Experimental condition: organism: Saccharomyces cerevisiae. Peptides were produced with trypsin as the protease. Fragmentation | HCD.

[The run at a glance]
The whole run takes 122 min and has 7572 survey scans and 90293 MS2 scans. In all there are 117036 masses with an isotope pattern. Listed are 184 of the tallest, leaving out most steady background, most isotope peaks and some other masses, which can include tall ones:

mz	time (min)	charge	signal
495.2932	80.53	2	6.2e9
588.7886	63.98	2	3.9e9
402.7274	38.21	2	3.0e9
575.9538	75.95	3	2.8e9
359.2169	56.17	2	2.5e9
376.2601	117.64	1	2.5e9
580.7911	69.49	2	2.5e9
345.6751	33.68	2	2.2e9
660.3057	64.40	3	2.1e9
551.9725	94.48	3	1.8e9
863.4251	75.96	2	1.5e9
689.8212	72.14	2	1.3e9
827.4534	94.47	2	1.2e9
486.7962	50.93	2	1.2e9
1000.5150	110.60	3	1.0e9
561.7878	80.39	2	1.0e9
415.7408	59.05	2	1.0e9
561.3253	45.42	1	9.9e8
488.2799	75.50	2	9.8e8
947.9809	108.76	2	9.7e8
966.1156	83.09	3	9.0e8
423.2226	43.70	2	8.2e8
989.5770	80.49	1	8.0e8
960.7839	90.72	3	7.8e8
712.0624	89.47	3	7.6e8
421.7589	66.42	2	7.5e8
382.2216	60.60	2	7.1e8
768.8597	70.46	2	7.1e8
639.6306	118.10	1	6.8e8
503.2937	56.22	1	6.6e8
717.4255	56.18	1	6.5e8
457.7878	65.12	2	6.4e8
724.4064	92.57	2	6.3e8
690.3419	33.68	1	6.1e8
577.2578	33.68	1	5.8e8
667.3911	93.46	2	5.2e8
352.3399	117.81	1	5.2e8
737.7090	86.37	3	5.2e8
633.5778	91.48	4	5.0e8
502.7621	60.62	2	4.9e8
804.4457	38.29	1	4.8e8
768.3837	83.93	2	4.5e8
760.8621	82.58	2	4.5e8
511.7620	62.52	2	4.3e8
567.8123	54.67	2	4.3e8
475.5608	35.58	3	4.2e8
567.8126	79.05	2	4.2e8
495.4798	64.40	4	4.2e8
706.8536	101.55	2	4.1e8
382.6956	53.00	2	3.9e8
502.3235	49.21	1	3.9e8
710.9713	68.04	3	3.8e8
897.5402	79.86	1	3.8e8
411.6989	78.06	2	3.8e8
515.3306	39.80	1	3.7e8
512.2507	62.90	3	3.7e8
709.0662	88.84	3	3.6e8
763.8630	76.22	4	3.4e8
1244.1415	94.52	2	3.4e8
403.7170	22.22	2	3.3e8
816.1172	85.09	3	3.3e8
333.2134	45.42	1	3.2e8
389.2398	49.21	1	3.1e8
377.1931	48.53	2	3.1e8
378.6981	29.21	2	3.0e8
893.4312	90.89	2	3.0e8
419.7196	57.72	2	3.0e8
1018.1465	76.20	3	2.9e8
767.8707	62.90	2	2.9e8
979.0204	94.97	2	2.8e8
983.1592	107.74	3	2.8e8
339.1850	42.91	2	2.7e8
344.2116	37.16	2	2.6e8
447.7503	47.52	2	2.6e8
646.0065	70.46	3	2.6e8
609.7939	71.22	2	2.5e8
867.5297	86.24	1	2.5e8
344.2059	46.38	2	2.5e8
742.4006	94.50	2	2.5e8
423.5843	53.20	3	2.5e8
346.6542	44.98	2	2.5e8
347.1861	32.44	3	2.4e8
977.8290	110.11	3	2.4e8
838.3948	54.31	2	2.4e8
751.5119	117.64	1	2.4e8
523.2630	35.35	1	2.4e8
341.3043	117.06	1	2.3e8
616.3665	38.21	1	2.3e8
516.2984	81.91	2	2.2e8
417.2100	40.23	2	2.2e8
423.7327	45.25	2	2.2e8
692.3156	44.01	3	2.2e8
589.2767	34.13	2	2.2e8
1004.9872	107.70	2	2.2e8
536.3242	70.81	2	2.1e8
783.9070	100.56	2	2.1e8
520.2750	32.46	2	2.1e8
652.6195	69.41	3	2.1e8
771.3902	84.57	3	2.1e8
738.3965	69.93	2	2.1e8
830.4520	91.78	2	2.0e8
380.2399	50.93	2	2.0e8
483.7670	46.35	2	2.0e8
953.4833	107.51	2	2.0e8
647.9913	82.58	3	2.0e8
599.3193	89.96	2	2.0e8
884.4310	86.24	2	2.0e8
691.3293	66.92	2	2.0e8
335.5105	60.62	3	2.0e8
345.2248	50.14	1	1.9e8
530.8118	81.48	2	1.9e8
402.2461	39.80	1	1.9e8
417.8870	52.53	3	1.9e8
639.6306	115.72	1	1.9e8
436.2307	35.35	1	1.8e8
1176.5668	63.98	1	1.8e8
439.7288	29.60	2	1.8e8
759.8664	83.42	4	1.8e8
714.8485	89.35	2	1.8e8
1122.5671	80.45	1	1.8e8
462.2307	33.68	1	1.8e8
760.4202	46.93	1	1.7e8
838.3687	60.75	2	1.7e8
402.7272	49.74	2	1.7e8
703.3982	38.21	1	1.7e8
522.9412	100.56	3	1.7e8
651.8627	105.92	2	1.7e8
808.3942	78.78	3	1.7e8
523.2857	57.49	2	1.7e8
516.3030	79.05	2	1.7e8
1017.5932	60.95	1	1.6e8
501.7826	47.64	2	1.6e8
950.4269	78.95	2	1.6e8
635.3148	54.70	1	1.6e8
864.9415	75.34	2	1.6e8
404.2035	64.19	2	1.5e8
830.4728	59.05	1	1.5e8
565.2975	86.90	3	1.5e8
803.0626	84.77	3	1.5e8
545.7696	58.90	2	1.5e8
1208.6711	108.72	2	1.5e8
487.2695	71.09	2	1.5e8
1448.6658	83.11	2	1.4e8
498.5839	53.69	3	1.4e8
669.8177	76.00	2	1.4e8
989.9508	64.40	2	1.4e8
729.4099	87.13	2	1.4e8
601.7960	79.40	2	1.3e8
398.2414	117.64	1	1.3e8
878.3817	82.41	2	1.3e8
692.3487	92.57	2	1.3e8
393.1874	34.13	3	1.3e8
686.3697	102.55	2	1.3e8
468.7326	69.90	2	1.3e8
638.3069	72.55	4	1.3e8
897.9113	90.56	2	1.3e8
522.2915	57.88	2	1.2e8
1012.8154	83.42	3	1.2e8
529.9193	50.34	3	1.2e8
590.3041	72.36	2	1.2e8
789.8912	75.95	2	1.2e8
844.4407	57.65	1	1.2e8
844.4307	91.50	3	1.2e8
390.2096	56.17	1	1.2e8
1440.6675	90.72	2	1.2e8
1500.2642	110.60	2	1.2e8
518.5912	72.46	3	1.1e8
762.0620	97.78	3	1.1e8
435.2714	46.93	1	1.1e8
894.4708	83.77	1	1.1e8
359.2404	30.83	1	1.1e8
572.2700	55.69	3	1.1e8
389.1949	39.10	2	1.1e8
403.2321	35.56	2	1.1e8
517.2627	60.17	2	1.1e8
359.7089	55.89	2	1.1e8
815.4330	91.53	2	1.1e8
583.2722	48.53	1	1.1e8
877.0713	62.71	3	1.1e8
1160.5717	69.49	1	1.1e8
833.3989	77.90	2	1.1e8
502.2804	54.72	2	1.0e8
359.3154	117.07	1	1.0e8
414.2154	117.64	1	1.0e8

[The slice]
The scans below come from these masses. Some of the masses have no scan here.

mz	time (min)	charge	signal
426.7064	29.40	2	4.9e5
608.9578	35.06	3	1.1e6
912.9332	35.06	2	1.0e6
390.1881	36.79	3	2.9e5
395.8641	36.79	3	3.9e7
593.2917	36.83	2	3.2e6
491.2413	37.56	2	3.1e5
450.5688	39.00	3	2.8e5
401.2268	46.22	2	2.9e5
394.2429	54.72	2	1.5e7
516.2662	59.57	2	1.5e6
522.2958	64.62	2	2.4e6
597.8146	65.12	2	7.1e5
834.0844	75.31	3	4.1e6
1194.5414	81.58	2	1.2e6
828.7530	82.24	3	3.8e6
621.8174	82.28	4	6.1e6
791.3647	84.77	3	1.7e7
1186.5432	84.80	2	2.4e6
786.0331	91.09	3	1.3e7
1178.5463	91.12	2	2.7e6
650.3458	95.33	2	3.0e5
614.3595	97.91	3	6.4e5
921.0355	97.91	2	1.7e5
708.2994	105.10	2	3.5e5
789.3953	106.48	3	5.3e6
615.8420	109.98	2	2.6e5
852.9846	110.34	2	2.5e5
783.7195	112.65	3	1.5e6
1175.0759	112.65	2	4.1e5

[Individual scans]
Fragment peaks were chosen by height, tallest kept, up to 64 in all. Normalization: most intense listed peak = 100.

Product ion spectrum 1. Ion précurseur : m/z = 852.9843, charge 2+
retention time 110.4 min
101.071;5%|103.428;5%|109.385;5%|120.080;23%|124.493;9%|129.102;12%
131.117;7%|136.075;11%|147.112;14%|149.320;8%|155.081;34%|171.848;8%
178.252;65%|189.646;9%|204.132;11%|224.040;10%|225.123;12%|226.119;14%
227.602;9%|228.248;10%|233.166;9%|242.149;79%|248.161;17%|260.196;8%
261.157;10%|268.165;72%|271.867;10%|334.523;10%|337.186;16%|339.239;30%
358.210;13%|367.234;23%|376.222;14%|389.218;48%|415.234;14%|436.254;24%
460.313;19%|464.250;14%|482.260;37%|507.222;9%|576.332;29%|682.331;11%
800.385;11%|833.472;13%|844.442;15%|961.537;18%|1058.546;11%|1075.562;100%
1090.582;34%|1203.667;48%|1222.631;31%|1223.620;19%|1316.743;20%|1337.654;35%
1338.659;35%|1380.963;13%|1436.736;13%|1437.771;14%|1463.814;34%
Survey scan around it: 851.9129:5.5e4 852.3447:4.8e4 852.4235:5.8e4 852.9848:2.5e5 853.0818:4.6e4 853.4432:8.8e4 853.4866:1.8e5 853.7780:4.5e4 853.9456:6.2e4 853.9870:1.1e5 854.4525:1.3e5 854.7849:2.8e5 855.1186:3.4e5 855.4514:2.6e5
Putative peptide: IQFILEQMELSILK, probability 99%
Fragment matches: immonium Q = 101.07; immonium F = 120.08; y1-H2O+ = 129.10; y1+ = 147.11; b2-NH3+ = 225.12; b2+ = 242.15; y2+ = 260.20; b3+ = 389.22; y4+ = 460.31; y7+ = 833.47; y8+ = 961.54; y9+ = 1090.58; y10+ = 1203.67; y11+ = 1316.74; y12+ = 1463.81

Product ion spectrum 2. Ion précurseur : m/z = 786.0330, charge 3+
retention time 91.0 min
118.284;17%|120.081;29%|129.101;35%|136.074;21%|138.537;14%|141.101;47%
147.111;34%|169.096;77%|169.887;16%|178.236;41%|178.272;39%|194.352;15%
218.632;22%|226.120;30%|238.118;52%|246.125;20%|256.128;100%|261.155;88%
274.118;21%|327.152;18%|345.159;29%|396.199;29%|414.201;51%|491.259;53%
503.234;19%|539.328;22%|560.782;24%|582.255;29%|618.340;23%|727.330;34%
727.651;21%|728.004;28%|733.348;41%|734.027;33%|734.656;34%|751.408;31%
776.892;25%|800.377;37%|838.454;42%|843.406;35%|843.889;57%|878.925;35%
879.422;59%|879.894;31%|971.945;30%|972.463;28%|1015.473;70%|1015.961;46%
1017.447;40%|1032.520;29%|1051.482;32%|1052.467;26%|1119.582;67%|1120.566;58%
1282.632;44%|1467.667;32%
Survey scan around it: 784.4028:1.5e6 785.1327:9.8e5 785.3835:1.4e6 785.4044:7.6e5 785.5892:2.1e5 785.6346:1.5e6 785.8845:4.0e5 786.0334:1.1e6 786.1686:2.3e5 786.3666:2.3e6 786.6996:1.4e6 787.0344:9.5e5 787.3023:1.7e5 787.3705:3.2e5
Putative peptide: GTPASWASMNAYSGHSFIMVNK, probability 99%
Fragment matches: immonium F = 120.08; y1-H2O+ = 129.10; immonium Y = 136.07; y1+ = 147.11; b3-H2O+ = 238.12; b3+ = 256.13; y2+ = 261.16; internal ASW = 345.16; b5+ = 414.20; y4+ = 491.26; y20+++ = 733.35; y6+ = 751.41; y7+ = 838.45; y15++ = 843.41; y16++ = 878.93; y16++ isotope = 879.42; y17++ = 971.95; y18++ = 1015.47; y9+ = 1032.52; y10+ = 1119.58; y11+ = 1282.63

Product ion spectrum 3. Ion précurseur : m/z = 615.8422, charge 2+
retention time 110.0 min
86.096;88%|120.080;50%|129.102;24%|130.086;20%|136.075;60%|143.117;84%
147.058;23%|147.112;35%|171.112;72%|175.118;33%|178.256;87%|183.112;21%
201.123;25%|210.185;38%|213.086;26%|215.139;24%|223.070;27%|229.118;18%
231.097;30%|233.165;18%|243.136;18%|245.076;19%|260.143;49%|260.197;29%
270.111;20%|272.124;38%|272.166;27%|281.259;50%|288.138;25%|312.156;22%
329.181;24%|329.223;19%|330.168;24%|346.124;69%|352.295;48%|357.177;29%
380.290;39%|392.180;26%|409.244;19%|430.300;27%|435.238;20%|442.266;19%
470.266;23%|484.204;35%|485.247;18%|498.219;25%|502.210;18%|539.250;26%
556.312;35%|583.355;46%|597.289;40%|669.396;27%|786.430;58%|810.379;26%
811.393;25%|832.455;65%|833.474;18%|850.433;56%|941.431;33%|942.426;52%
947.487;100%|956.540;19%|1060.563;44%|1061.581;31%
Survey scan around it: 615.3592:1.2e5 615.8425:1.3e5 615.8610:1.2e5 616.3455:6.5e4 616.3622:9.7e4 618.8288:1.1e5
Putative peptide: GLLDYLFYVK, probability 99%
Fragment matches: immonium L/I = 86.10; immonium F = 120.08; y1-H2O+ = 129.10; y1-NH3+ = 130.09; immonium Y = 136.08; a2+ = 143.12; y1+ = 147.11; b2+ = 171.11; internal LDY = 392.18; y3+ = 409.24; internal DYLF = 539.25; y4+ = 556.31; y5+ = 669.40; y6+ = 832.46; y7+ = 947.49; y8+ = 1060.56

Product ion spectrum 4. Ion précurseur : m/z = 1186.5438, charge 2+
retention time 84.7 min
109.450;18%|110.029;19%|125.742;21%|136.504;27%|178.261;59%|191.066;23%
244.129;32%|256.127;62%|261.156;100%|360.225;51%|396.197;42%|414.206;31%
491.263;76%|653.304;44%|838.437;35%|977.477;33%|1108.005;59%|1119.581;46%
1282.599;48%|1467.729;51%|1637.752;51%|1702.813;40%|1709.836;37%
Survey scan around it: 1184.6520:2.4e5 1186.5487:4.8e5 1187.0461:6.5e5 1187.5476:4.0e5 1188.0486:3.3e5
Against scan 2, this peptide measures about 16.00 Da heavier. Shared peaks include that scan's b3+, b5+, y2+, y4+, y7+ and y10+.
Putative peptide: GTPASWASM(ox)NAYSGHSFIMVNK, probability 90%
Fragment matches: y2-NH3+ = 244.13; b3+ = 256.13; y2+ = 261.16; y3+ = 360.23; b5+ = 414.21; y4+ = 491.26; b7-H2O+ = 653.30; y7+ = 838.44; y10+ = 1119.58; y13+ = 1467.73

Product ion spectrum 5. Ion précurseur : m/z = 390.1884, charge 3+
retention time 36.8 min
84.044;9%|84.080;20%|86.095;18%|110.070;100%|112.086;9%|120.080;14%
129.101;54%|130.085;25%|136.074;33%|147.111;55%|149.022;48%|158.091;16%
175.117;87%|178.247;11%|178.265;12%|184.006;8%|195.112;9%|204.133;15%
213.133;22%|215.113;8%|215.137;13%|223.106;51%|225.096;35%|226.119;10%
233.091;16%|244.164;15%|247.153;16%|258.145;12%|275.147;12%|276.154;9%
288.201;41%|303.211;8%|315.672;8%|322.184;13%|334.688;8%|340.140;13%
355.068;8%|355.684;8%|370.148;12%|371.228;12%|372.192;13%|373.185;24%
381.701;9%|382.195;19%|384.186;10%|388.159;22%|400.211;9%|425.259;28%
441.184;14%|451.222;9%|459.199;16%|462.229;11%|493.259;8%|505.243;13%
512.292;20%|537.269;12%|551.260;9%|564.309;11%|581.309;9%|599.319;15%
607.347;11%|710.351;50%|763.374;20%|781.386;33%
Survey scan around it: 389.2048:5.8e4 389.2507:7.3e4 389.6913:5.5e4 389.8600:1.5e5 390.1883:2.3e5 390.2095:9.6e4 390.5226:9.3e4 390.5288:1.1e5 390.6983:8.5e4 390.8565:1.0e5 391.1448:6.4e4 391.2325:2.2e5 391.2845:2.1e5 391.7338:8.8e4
Putative peptide: HSYAQ(-nh3)SSHIR, probability 90%
Fragment matches: immonium L/I = 86.10; immonium H = 110.07; immonium R-NH3 = 112.09; immonium Y = 136.07; y1-NH3+ = 158.09; y1+ = 175.12; y3++ = 213.13; b2+ = 225.10; y2+ = 288.20; y6++ = 355.68; b3-H2O+ = 370.15; y7-H2O++ = 382.20; precursor-H2O+++ = 384.19; b3+ = 388.16; y3+ = 425.26; b8++ = 441.18; b4+ = 459.20; y4+ = 512.29; y5-H2O+ = 581.31; y5+ = 599.32; y6+ = 710.35; y7-H2O+ = 763.37; y7+ = 781.39

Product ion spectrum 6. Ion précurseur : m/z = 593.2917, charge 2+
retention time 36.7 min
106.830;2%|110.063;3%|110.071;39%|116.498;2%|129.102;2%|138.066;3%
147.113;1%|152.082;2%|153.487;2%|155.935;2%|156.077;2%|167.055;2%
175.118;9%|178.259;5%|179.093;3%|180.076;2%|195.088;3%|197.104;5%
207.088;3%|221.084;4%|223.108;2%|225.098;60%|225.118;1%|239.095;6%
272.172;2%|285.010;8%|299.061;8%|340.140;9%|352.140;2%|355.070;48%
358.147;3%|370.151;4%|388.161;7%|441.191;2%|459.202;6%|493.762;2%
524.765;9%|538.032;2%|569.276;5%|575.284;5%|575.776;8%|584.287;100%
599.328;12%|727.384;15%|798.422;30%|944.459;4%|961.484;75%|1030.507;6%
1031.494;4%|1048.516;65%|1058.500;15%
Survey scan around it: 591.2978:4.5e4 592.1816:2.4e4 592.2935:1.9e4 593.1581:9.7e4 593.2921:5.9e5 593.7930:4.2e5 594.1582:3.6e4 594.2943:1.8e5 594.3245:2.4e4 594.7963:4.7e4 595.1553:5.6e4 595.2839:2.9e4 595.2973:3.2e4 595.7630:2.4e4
Compared with scan 5, this peptide measures about 17.03 Da heavier. The peaks in common include that scan's b2+, b3+, b4+, y1+ and y5+. Moved by the same mass: that scan's y6+ to 727.38, y7+ to 798.42.
Putative peptide: HSYAQSSHIR, probability 99%
Fragment matches: immonium H = 110.07; y1+ = 175.12; a2+ = 197.10; b2-H2O+ = 207.09; b2+ = 225.10; b3-H2O+ = 370.15; b3+ = 388.16; b4-H2O+ = 441.19; b4+ = 459.20; y9++ = 524.77; precursor-H2O++ = 584.29; y5+ = 599.33; y6+ = 727.38; y7+ = 798.42; y8-NH3+ = 944.46; y8+ = 961.48; y9-H2O+ = 1030.51; y9-NH3+ = 1031.49; y9+ = 1048.52

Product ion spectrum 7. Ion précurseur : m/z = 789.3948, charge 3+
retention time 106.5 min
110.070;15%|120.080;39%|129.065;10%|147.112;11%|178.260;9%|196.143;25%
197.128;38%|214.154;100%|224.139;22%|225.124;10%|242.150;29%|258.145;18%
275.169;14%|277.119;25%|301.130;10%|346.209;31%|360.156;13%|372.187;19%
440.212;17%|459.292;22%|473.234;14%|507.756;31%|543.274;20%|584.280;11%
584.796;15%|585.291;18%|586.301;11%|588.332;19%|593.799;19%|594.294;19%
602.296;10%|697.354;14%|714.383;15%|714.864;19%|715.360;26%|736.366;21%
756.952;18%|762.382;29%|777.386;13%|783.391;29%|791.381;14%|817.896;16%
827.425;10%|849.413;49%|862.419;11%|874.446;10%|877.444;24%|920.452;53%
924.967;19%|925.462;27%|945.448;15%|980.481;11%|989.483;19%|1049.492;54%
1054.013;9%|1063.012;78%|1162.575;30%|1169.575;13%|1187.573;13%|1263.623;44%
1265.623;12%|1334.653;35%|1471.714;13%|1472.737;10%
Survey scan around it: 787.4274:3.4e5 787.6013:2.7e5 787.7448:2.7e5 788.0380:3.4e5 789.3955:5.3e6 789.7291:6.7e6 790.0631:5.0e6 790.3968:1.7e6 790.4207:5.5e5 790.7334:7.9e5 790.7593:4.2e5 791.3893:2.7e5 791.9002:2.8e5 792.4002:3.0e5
Putative peptide: QIFETIYHATLEASC[+71.0371]ELAQK, probability 90%
Fragment matches: immonium H = 110.07; immonium F = 120.08; y1+ = 147.11; a2+ = 214.15; b2-H2O+ = 224.14; b2-NH3+ = 225.12; b2+ = 242.15; y2-NH3+ = 258.15; y2+ = 275.17; internal FE = 277.12; internal YH = 301.13; y3+ = 346.21; b3-NH3+ = 372.19; y4+ = 459.29; b8-H2O++ = 507.76; b9-H2O++ = 543.27; y5+ = 588.33; b10-H2O++ = 593.80; b10-NH3++ = 594.29; b6-H2O+ = 714.38; b12-H2O++ = 714.86; b6-NH3+ = 715.36; y13++ = 736.37; y6+ = 762.38; precursor-H2O+++ = 783.39; y14++ = 817.90; y7+ = 849.41; y15++ = 874.45; b7-H2O+ = 877.44; y8+ = 920.45; y16++ = 924.97; y16++ isotope = 925.46; b16-H2O++ = 945.45; y17-H2O++ = 980.48; y17++ = 989.48; y9+ = 1049.49; y18-H2O++ = 1054.01; y18++ = 1063.01; y10+ = 1162.58; b10-NH3+ = 1187.57; y11+ = 1263.62; y12+ = 1334.65; y13+ = 1471.71

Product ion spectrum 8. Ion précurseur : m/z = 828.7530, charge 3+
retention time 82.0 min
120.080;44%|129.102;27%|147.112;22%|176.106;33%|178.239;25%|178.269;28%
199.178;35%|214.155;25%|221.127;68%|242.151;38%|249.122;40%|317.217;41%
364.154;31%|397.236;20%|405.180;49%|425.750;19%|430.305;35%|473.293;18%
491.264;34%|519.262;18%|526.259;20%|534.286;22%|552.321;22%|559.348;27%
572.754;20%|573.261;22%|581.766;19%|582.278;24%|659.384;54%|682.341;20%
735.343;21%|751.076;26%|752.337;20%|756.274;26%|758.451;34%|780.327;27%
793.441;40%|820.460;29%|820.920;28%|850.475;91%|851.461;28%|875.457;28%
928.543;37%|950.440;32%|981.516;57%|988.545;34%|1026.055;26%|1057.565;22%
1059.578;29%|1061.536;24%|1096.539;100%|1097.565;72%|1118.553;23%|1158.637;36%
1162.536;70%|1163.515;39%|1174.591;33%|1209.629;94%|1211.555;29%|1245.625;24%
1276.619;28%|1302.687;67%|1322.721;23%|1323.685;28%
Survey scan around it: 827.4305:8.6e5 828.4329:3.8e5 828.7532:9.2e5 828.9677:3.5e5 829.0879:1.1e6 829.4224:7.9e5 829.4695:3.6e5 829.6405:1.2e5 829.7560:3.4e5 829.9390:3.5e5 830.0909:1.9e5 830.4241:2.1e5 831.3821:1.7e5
Putative peptide: FTDAGDKPTTQIIDMGPHEIGIK, probability 99%
Fragment matches: immonium F = 120.08; y1-H2O+ = 129.10; y1+ = 147.11; internal QI-CO = 214.16; a2+ = 221.13; internal QI = 242.15; b2+ = 249.12; y3+ = 317.22; b3+ = 364.15; y7++ = 397.24; y8++ = 425.75; y4+ = 430.31; y9++ = 491.26; y5+ = 559.35; b11-NH3++ = 573.26; b11++ = 581.77; b7+ = 735.34; y7+ = 793.44; y8+ = 850.48; y16++ = 875.46; y9+ = 981.52; y10+ = 1096.54; y21++ = 1118.55; b11+ = 1162.54; y11+ = 1209.63; y12+ = 1322.72

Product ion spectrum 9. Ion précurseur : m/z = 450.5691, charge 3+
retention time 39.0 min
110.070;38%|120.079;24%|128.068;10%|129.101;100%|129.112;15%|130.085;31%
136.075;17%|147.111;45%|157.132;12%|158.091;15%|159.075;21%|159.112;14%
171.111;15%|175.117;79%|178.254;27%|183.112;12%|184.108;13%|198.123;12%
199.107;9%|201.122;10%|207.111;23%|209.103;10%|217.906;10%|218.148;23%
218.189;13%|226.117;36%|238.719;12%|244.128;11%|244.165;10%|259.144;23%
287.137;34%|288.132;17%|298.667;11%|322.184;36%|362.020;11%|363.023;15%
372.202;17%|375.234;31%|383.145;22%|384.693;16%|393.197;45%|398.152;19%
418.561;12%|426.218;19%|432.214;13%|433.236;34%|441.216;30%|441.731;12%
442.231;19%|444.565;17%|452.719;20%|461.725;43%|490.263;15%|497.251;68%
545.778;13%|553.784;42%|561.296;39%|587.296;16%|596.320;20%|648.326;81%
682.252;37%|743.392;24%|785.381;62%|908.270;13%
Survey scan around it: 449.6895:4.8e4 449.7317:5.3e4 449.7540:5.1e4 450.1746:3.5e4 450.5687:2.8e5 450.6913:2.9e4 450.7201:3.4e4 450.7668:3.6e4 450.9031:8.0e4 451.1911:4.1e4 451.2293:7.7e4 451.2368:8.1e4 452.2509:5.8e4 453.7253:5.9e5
Putative peptide: DKLAHHSADLSR, probability 99%
Fragment matches: immonium H = 110.07; immonium R = 129.11; y1-NH3+ = 158.09; y1+ = 175.12; b2-H2O+ = 226.12; b2+ = 244.13; internal LAH = 322.18; y3+ = 375.23; y7++ = 393.20; precursor-H2O+++ = 444.57; y8-H2O++ = 452.72; y8++ = 461.73; y4+ = 490.26; y9++ = 497.25; y10++ = 553.78; y5+ = 561.30; y6+ = 648.33; y7+ = 785.38

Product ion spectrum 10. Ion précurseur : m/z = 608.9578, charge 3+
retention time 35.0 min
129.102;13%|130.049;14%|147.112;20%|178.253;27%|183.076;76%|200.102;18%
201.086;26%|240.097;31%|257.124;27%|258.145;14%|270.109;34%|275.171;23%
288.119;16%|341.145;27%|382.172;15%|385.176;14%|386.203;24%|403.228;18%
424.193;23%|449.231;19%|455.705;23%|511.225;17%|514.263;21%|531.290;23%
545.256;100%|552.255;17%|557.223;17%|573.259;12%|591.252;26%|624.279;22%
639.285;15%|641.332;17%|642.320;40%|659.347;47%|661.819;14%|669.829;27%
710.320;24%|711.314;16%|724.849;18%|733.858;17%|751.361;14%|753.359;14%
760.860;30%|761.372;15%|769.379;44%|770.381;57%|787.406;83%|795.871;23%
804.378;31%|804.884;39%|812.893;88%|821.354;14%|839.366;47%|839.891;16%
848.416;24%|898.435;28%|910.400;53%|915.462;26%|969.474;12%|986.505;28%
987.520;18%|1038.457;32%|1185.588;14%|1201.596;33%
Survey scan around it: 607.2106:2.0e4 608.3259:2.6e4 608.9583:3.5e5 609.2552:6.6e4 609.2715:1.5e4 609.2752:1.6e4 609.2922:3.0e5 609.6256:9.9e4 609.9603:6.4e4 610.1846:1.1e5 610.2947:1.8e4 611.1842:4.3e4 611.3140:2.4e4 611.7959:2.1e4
Putative peptide: (ac)-SASAQHSQAQQQQQQK, probability 99%
Fragment matches: y1-H2O+ = 129.10; b1+ = 130.05; y1+ = 147.11; b2-H2O+ = 183.08; internal AQ = 200.10; b2+ = 201.09; internal QQ = 257.12; y2-NH3+ = 258.15; b3-H2O+ = 270.11; y2+ = 275.17; b3+ = 288.12; b4-H2O+ = 341.15; y3-NH3+ = 386.20; y3+ = 403.23; internal SAQH = 424.19; b9++ = 455.71; b10-NH3++ = 511.23; y4-NH3+ = 514.26; y4+ = 531.29; b6+ = 624.28; b12-NH3++ = 639.29; y5-NH3+ = 642.32; y5+ = 659.35; y11++ = 669.83; b7+ = 711.31; y12-H2O++ = 724.85; y12++ = 733.86; y13-NH3++ = 760.86; y13++ = 769.38; y6-NH3+ = 770.38; y6+ = 787.41; y14-NH3++ = 804.38; y14-NH3++ isotope = 804.88; y14++ = 812.89; b8-H2O+ = 821.35; b8+ = 839.37; b15++ = 839.89; y15++ = 848.42; y7-NH3+ = 898.44; b9+ = 910.40; y7+ = 915.46; y8-NH3+ = 969.47; y8+ = 986.51; b10+ = 1038.46; y10+ = 1201.60

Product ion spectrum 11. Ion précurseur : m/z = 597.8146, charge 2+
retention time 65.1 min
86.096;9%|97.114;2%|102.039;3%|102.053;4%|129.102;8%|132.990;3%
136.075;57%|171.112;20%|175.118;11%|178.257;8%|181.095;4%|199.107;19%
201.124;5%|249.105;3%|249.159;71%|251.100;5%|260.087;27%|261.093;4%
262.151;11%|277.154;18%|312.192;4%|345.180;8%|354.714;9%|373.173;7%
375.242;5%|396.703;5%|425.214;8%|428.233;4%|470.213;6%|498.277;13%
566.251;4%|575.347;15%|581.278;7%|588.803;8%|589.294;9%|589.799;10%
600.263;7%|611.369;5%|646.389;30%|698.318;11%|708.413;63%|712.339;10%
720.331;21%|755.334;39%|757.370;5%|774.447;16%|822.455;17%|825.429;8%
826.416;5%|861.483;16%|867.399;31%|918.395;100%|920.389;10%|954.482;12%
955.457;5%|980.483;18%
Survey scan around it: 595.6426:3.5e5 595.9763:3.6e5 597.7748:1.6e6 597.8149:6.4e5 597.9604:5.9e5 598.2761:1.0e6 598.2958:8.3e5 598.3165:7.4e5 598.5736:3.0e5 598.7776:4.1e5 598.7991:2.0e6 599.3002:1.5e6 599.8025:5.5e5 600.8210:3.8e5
Putative peptide: SGDLNPIHVSR, probability 99%
Fragment matches: immonium L/I = 86.10; y1+ = 175.12; b3+ = 260.09; y2+ = 262.15; y6++ = 354.71; b4+ = 373.17; y4+ = 498.28; b6-H2O+ = 566.25; precursor-H2O++ = 588.80; precursor-NH3++ = 589.29; precursor-NH3++ isotope = 589.80; y5+ = 611.37; y6+ = 708.41; y7+ = 822.46

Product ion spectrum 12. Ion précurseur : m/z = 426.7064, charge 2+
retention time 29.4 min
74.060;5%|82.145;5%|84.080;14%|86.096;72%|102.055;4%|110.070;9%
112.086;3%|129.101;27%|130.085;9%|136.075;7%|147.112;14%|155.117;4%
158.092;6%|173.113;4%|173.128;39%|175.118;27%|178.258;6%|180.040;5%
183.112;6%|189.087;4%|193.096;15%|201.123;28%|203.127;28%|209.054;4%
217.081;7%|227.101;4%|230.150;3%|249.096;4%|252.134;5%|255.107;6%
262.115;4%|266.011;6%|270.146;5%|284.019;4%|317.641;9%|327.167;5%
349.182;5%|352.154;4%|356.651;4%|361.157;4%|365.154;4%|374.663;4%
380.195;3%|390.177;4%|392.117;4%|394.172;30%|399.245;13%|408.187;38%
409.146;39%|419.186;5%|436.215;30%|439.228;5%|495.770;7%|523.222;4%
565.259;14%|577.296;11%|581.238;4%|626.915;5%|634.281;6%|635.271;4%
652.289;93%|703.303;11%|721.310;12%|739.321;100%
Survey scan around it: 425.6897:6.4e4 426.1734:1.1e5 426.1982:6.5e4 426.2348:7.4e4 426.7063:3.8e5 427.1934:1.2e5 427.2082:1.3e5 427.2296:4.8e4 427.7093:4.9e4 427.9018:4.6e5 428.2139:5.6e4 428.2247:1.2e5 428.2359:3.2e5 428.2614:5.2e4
Putative peptide: ISSESSSR, probability 99%
Fragment matches: immonium L/I = 86.10; immonium E = 102.06; immonium R-NH3 = 112.09; y1-NH3+ = 158.09; a2+ = 173.13; y1+ = 175.12; b2-H2O+ = 183.11; internal SE-CO = 189.09; b2+ = 201.12; internal SE = 217.08; b3-H2O+ = 270.15; y6-H2O++ = 317.64; y3+ = 349.18; y7-H2O++ = 361.16; y4-NH3+ = 419.19; y4+ = 436.22; y5+ = 565.26; y6-H2O+ = 634.28; y6+ = 652.29; y7-H2O+ = 721.31; y7+ = 739.32

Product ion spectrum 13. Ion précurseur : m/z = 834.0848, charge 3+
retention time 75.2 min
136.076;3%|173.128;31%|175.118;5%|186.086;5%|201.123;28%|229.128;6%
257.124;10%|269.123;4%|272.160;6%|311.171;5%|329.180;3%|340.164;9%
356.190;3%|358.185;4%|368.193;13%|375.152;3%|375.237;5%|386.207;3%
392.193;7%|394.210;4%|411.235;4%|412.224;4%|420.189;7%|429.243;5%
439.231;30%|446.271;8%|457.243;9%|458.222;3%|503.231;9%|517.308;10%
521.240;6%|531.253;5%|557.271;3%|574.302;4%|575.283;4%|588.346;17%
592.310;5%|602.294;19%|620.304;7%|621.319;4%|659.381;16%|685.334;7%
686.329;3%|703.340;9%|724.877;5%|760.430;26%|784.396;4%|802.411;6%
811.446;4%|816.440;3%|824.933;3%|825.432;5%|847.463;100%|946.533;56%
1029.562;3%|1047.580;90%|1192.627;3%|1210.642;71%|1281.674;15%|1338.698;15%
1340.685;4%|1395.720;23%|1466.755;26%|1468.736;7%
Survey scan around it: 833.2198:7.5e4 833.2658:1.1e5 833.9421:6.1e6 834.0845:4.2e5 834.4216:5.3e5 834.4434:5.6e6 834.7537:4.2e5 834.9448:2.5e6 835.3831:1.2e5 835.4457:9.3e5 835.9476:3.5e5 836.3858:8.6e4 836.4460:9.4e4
Putative peptide: FTDAGDKPTTQIIDM(ox)GPHEIGIK, probability 50%; or IVESYQIRYWAGHDKEAAAHR, probability 15%
Fragment matches, assuming the first: b9-H2O++ = 458.22; y13-H2O++ = 724.88; y14++ = 784.40; y12+ = 1338.70; y13+ = 1466.76

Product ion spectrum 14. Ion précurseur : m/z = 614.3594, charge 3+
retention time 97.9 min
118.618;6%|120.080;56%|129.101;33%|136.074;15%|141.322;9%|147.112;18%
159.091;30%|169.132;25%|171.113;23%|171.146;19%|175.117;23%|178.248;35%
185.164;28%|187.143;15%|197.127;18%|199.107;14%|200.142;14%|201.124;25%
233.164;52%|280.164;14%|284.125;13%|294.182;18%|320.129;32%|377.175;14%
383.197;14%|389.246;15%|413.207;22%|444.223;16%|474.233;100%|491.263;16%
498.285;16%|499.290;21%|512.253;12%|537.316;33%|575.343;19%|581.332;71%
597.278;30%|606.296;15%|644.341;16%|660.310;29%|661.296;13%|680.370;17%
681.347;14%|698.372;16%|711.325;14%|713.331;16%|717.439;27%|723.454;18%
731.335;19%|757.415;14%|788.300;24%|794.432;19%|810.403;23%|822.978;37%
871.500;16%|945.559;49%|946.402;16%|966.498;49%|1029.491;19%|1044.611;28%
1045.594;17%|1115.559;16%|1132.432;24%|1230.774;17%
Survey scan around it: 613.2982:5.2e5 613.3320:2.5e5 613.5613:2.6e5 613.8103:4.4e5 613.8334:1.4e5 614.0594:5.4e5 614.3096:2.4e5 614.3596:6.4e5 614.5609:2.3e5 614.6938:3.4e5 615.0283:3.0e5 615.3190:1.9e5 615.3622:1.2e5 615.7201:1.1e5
Putative peptide: VPTVDVSVVDLTVKLEK, probability 99%
Fragment matches: y1-H2O+ = 129.10; y1+ = 147.11; a2+ = 169.13; b2+ = 197.13; b3-H2O+ = 280.16; y16+++ = 581.33; b7-H2O+ = 680.37; b7+ = 698.37; y6+ = 717.44; y15++ = 822.98; y16++ = 871.50; y8+ = 945.56; y9+ = 1044.61

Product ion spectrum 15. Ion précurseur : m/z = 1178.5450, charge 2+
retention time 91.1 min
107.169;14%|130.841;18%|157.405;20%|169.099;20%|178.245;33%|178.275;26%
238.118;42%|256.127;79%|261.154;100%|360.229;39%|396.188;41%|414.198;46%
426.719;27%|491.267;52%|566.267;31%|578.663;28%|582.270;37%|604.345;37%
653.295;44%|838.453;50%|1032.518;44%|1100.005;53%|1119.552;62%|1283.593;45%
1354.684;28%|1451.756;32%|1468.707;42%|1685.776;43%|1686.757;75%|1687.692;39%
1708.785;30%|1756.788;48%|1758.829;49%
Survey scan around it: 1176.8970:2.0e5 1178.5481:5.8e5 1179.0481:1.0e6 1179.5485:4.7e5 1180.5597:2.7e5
Same neutral mass as scan 2, at another charge and at about the same time. Shared peaks include that scan's b3+, b5+, y2+, y4+, y7+ and y9+.
Putative peptide: GTPASWASMNAYSGHSFIMVNK, probability 99%
Fragment matches: b3-H2O+ = 238.12; b3+ = 256.13; y2+ = 261.15; y3+ = 360.23; b5-H2O+ = 396.19; b5+ = 414.20; y4+ = 491.27; b6-H2O+ = 582.27; y5+ = 604.35; b7-H2O+ = 653.30; y7+ = 838.45; y9+ = 1032.52; y10+ = 1119.55; y15+ = 1685.78; y16+ = 1756.79

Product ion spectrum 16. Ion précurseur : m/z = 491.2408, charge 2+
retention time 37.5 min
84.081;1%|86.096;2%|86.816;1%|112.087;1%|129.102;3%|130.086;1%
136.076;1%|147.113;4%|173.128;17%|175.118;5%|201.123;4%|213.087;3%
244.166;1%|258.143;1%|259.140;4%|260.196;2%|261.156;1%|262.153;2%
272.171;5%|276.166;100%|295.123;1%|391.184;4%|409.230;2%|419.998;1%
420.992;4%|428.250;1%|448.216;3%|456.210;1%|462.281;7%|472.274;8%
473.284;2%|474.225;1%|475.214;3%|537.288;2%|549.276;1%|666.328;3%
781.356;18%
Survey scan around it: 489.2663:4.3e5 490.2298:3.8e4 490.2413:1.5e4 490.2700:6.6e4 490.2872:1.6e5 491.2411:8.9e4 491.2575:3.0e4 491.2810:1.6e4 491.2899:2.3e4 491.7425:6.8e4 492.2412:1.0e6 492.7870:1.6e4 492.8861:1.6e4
Putative peptide: SIDEQHPR, probability 99%
Fragment matches: immonium L/I = 86.10; immonium R-NH3 = 112.09; a2+ = 173.13; y1+ = 175.12; b2+ = 201.12; y2+ = 272.17; y6++ = 391.18; y3+ = 409.23; y4+ = 537.29; y5+ = 666.33; y6+ = 781.36

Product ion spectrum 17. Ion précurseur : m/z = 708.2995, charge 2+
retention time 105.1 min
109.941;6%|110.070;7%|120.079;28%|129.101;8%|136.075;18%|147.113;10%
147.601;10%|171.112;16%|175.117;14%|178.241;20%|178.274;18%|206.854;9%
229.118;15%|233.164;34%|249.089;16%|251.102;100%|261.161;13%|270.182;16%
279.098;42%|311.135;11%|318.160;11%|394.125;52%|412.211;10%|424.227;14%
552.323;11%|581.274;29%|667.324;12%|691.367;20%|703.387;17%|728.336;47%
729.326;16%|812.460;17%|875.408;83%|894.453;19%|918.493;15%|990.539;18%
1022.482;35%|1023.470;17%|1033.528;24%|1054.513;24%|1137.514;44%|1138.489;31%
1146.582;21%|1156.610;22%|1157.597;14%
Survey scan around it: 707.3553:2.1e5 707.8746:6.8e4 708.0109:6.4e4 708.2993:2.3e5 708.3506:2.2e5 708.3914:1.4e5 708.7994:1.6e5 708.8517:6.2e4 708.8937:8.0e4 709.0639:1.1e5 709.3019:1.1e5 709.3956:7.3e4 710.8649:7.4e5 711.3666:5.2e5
Putative peptide: DYDFFFNEYR, probability 99%
Fragment matches: immonium F = 120.08; immonium Y = 136.08; y1+ = 175.12; a2+ = 251.10; b2+ = 279.10; b3+ = 394.13; y4+ = 581.27; y5+ = 728.34; y6+ = 875.41; y7+ = 1022.48; y8+ = 1137.51

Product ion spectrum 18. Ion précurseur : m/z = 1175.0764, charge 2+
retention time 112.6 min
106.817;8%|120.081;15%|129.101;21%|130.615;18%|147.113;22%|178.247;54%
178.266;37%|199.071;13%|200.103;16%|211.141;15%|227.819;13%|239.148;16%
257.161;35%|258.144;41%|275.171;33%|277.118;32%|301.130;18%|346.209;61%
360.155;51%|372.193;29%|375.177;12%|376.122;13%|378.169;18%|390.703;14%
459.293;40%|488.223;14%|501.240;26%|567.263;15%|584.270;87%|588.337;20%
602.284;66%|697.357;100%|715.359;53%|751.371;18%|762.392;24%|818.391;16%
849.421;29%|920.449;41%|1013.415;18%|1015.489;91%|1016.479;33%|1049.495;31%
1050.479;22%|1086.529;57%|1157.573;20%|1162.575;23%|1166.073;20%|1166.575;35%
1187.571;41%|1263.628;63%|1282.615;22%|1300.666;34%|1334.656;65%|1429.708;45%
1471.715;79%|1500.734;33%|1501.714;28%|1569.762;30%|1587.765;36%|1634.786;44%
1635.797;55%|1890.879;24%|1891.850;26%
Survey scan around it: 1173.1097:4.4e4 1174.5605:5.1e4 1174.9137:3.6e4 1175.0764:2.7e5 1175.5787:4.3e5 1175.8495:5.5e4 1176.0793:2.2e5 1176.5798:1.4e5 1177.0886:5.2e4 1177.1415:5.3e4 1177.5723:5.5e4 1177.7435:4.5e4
Against scan 7, the neutral mass is about 17.02 Da lighter. Recurring here: that scan's y6+, y7+, y8+, y9+, y10+, y11+, y12+ and y13+.
Putative peptide: [-17.0265]-QIFETIYHATLEASC[+71.0371]ELAQK, probability 90%
Fragment matches: immonium F = 120.08; y1-H2O+ = 129.10; y1+ = 147.11; internal AQ = 200.10; y2-H2O+ = 257.16; y2-NH3+ = 258.14; y2+ = 275.17; internal FE = 277.12; internal YH = 301.13; y3+ = 346.21; internal FET-H2O = 360.16; b3+ = 372.19; internal FET = 378.17; y4+ = 459.29; b4+ = 501.24; b5-H2O+ = 584.27; y5+ = 588.34; b5+ = 602.28; b6-H2O+ = 697.36; b6+ = 715.36; y6+ = 762.39; y7+ = 849.42; y8+ = 920.45; b8+ = 1015.49; y9+ = 1049.50; b9+ = 1086.53; y10+ = 1162.58; precursor-H2O++ = 1166.07; precursor-NH3++ = 1166.58; b10+ = 1187.57; y11+ = 1263.63; b11+ = 1300.67; y12+ = 1334.66; b12+ = 1429.71; y13+ = 1471.72; b13+ = 1500.73; b14-H2O+ = 1569.76; b14+ = 1587.77; y14+ = 1634.79; y14+ isotope = 1635.80; b16+ = 1890.88

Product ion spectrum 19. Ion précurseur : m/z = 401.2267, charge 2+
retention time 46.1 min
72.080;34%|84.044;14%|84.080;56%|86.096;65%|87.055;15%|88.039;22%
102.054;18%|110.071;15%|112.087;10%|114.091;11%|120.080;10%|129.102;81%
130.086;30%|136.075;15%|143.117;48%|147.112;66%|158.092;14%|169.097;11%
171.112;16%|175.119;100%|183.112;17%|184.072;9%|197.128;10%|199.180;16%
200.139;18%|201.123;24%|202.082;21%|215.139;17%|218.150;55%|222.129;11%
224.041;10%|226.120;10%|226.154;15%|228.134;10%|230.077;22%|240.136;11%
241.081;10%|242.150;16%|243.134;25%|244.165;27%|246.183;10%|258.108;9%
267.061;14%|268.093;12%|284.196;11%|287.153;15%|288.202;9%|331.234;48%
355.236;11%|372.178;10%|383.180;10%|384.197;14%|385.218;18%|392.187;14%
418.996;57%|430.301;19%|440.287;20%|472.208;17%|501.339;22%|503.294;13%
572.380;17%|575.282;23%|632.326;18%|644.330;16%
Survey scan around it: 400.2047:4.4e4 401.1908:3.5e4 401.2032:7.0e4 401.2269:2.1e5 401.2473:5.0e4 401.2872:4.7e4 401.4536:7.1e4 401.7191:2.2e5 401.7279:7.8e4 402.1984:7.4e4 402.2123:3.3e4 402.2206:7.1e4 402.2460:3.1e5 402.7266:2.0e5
Putative peptide: NDAAVIAK, probability 99%
Fragment matches: immonium V = 72.08; immonium K-NH3 = 84.08; immonium L/I = 86.10; a1+ = 87.06; immonium D = 88.04; y1-H2O+ = 129.10; y1-NH3+ = 130.09; y1+ = 147.11; y2-H2O+ = 200.14; y2-NH3+ = 201.12; a2+ = 202.08; y2+ = 218.15; b2+ = 230.08; internal AAV = 242.15; internal DAA = 258.11; internal AVI = 284.20; y3+ = 331.23; internal AAVI = 355.24; y4+ = 430.30; y5+ = 501.34; y6+ = 572.38

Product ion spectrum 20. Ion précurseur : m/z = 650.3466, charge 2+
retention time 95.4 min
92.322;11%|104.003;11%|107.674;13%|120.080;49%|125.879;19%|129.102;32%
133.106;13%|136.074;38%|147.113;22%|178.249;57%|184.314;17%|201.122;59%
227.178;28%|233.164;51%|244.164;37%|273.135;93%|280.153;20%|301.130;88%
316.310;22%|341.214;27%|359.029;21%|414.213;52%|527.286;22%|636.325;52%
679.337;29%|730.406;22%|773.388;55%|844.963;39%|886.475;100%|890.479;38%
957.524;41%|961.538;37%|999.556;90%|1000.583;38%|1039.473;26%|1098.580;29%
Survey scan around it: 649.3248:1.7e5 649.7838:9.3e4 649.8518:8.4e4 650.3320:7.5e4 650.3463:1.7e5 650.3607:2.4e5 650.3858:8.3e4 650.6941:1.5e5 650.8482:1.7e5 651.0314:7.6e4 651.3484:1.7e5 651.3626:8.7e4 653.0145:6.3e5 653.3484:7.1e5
Putative peptide: NWILHFGTSPK, probability 99%
Fragment matches: immonium F = 120.08; y1-H2O+ = 129.10; y1+ = 147.11; y2+ = 244.16; a2+ = 273.14; b2+ = 301.13; b3+ = 414.21; y6+ = 636.33; y7+ = 773.39; y8+ = 886.48; y9+ = 999.56

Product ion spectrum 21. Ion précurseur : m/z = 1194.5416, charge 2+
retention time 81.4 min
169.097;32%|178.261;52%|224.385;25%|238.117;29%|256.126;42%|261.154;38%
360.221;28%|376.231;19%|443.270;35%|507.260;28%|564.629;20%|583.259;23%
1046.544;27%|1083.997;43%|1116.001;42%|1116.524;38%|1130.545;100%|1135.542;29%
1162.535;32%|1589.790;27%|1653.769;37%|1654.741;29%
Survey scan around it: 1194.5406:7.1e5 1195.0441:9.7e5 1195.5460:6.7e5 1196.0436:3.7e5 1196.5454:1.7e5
Against scan 4, this peptide measures about 16.00 Da heavier. Shared peaks include scan 4's b3+, y2+ and y3+. Shifted by that mass: that scan's y4+ to 507.26.
Putative peptide: GTPASWASM(ox)NAYSGHSFIM(ox)VNK, probability 60%
Fragment matches: b3-H2O+ = 238.12; b3+ = 256.13; y2+ = 261.15; y3+ = 360.22; y4+ = 507.26; y10+ = 1135.54; precursor-CH4SO++ = 1162.54

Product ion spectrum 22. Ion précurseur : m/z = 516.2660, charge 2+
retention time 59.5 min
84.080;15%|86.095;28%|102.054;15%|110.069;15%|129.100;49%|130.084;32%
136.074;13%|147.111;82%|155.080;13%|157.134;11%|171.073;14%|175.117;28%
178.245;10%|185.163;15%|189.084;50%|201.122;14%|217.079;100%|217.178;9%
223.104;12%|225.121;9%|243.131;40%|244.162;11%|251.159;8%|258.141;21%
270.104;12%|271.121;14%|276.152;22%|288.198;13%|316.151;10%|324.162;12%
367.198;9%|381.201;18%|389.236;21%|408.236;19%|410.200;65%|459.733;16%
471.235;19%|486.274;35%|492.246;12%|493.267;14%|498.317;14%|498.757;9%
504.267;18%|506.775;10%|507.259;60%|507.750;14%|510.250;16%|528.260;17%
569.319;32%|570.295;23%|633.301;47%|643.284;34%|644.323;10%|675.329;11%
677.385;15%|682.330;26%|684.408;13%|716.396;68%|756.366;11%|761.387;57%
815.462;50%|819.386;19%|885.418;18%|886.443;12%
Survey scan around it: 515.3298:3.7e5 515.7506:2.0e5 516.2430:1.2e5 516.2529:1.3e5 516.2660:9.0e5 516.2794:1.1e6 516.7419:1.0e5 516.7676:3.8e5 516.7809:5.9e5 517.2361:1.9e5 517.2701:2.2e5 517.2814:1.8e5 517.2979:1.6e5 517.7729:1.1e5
Putative peptide: SPTLEDLEK, probability 85%; or STPLEDLEK, probability 10%
Fragment matches, assuming the first: immonium K-NH3 = 84.08; immonium L/I = 86.10; immonium E = 102.05; y1-H2O+ = 129.10; y1-NH3+ = 130.08; y1+ = 147.11; a3+ = 258.14; y2+ = 276.15; y3+ = 389.24; internal LEDL = 471.24; y4+ = 504.27; precursor-H2O++ = 507.26; precursor-NH3++ = 507.75; b5-H2O+ = 510.25; b5+ = 528.26; y5+ = 633.30; b6+ = 643.28; b7+ = 756.37; b8+ = 885.42

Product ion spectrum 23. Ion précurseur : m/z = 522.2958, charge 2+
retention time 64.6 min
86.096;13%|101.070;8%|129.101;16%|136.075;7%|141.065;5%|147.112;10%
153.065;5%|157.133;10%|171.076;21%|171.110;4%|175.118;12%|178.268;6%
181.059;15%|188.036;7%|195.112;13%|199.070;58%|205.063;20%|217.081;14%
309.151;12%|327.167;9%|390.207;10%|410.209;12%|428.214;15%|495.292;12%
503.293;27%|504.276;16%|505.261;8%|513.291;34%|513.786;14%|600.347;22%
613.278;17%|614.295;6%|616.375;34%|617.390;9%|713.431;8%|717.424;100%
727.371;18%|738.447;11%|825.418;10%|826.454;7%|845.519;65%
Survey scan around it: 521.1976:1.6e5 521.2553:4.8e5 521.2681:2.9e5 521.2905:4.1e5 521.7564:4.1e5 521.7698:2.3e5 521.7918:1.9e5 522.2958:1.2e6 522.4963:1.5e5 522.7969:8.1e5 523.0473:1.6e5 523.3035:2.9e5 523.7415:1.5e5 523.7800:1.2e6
Putative peptide: SKDPLLSQR, probability 75%
Fragment matches: immonium L/I = 86.10; immonium Q = 101.07; y1+ = 175.12; y3+ = 390.21; b4-H2O+ = 410.21; b4+ = 428.21; y4+ = 503.29; precursor-H2O++ = 513.29; precursor-NH3++ = 513.79; y5+ = 616.38; y6+ = 713.43

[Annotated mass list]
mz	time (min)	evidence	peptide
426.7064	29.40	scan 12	ISSESSSR
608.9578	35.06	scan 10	(ac)-SASAQHSQAQQQQQQK
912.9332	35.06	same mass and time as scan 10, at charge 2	(ac)-SASAQHSQAQQQQQQK
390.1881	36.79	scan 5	HSYAQ(-nh3)SSHIR
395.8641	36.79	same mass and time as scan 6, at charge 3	HSYAQSSHIR
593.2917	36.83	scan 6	HSYAQSSHIR
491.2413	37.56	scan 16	SIDEQHPR
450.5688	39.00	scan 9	DKLAHHSADLSR
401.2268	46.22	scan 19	NDAAVIAK
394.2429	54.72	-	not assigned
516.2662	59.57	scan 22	SPTLEDLEK
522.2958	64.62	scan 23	SKDPLLSQR (uncertain)
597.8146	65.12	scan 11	SGDLNPIHVSR
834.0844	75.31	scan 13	FTDAGDKPTTQIIDM(ox)GPHEIGIK (only a guess)
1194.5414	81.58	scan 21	GTPASWASM(ox)NAYSGHSFIM(ox)VNK (uncertain)
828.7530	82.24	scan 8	FTDAGDKPTTQIIDMGPHEIGIK
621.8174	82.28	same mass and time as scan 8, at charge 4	FTDAGDKPTTQIIDMGPHEIGIK
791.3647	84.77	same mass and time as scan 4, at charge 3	GTPASWASM(ox)NAYSGHSFIMVNK
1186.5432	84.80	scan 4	GTPASWASM(ox)NAYSGHSFIMVNK
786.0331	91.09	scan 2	GTPASWASMNAYSGHSFIMVNK
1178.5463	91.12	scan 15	GTPASWASMNAYSGHSFIMVNK
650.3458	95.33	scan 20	NWILHFGTSPK
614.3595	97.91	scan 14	VPTVDVSVVDLTVKLEK
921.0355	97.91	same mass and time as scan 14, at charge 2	VPTVDVSVVDLTVKLEK
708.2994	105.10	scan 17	DYDFFFNEYR
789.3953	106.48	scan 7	QIFETIYHATLEASC[+71.0371]ELAQK
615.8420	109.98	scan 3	GLLDYLFYVK
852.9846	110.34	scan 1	IQFILEQMELSILK
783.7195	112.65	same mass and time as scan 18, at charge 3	[-17.0265]-QIFETIYHATLEASC[+71.0371]ELAQK
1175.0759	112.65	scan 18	[-17.0265]-QIFETIYHATLEASC[+71.0371]ELAQK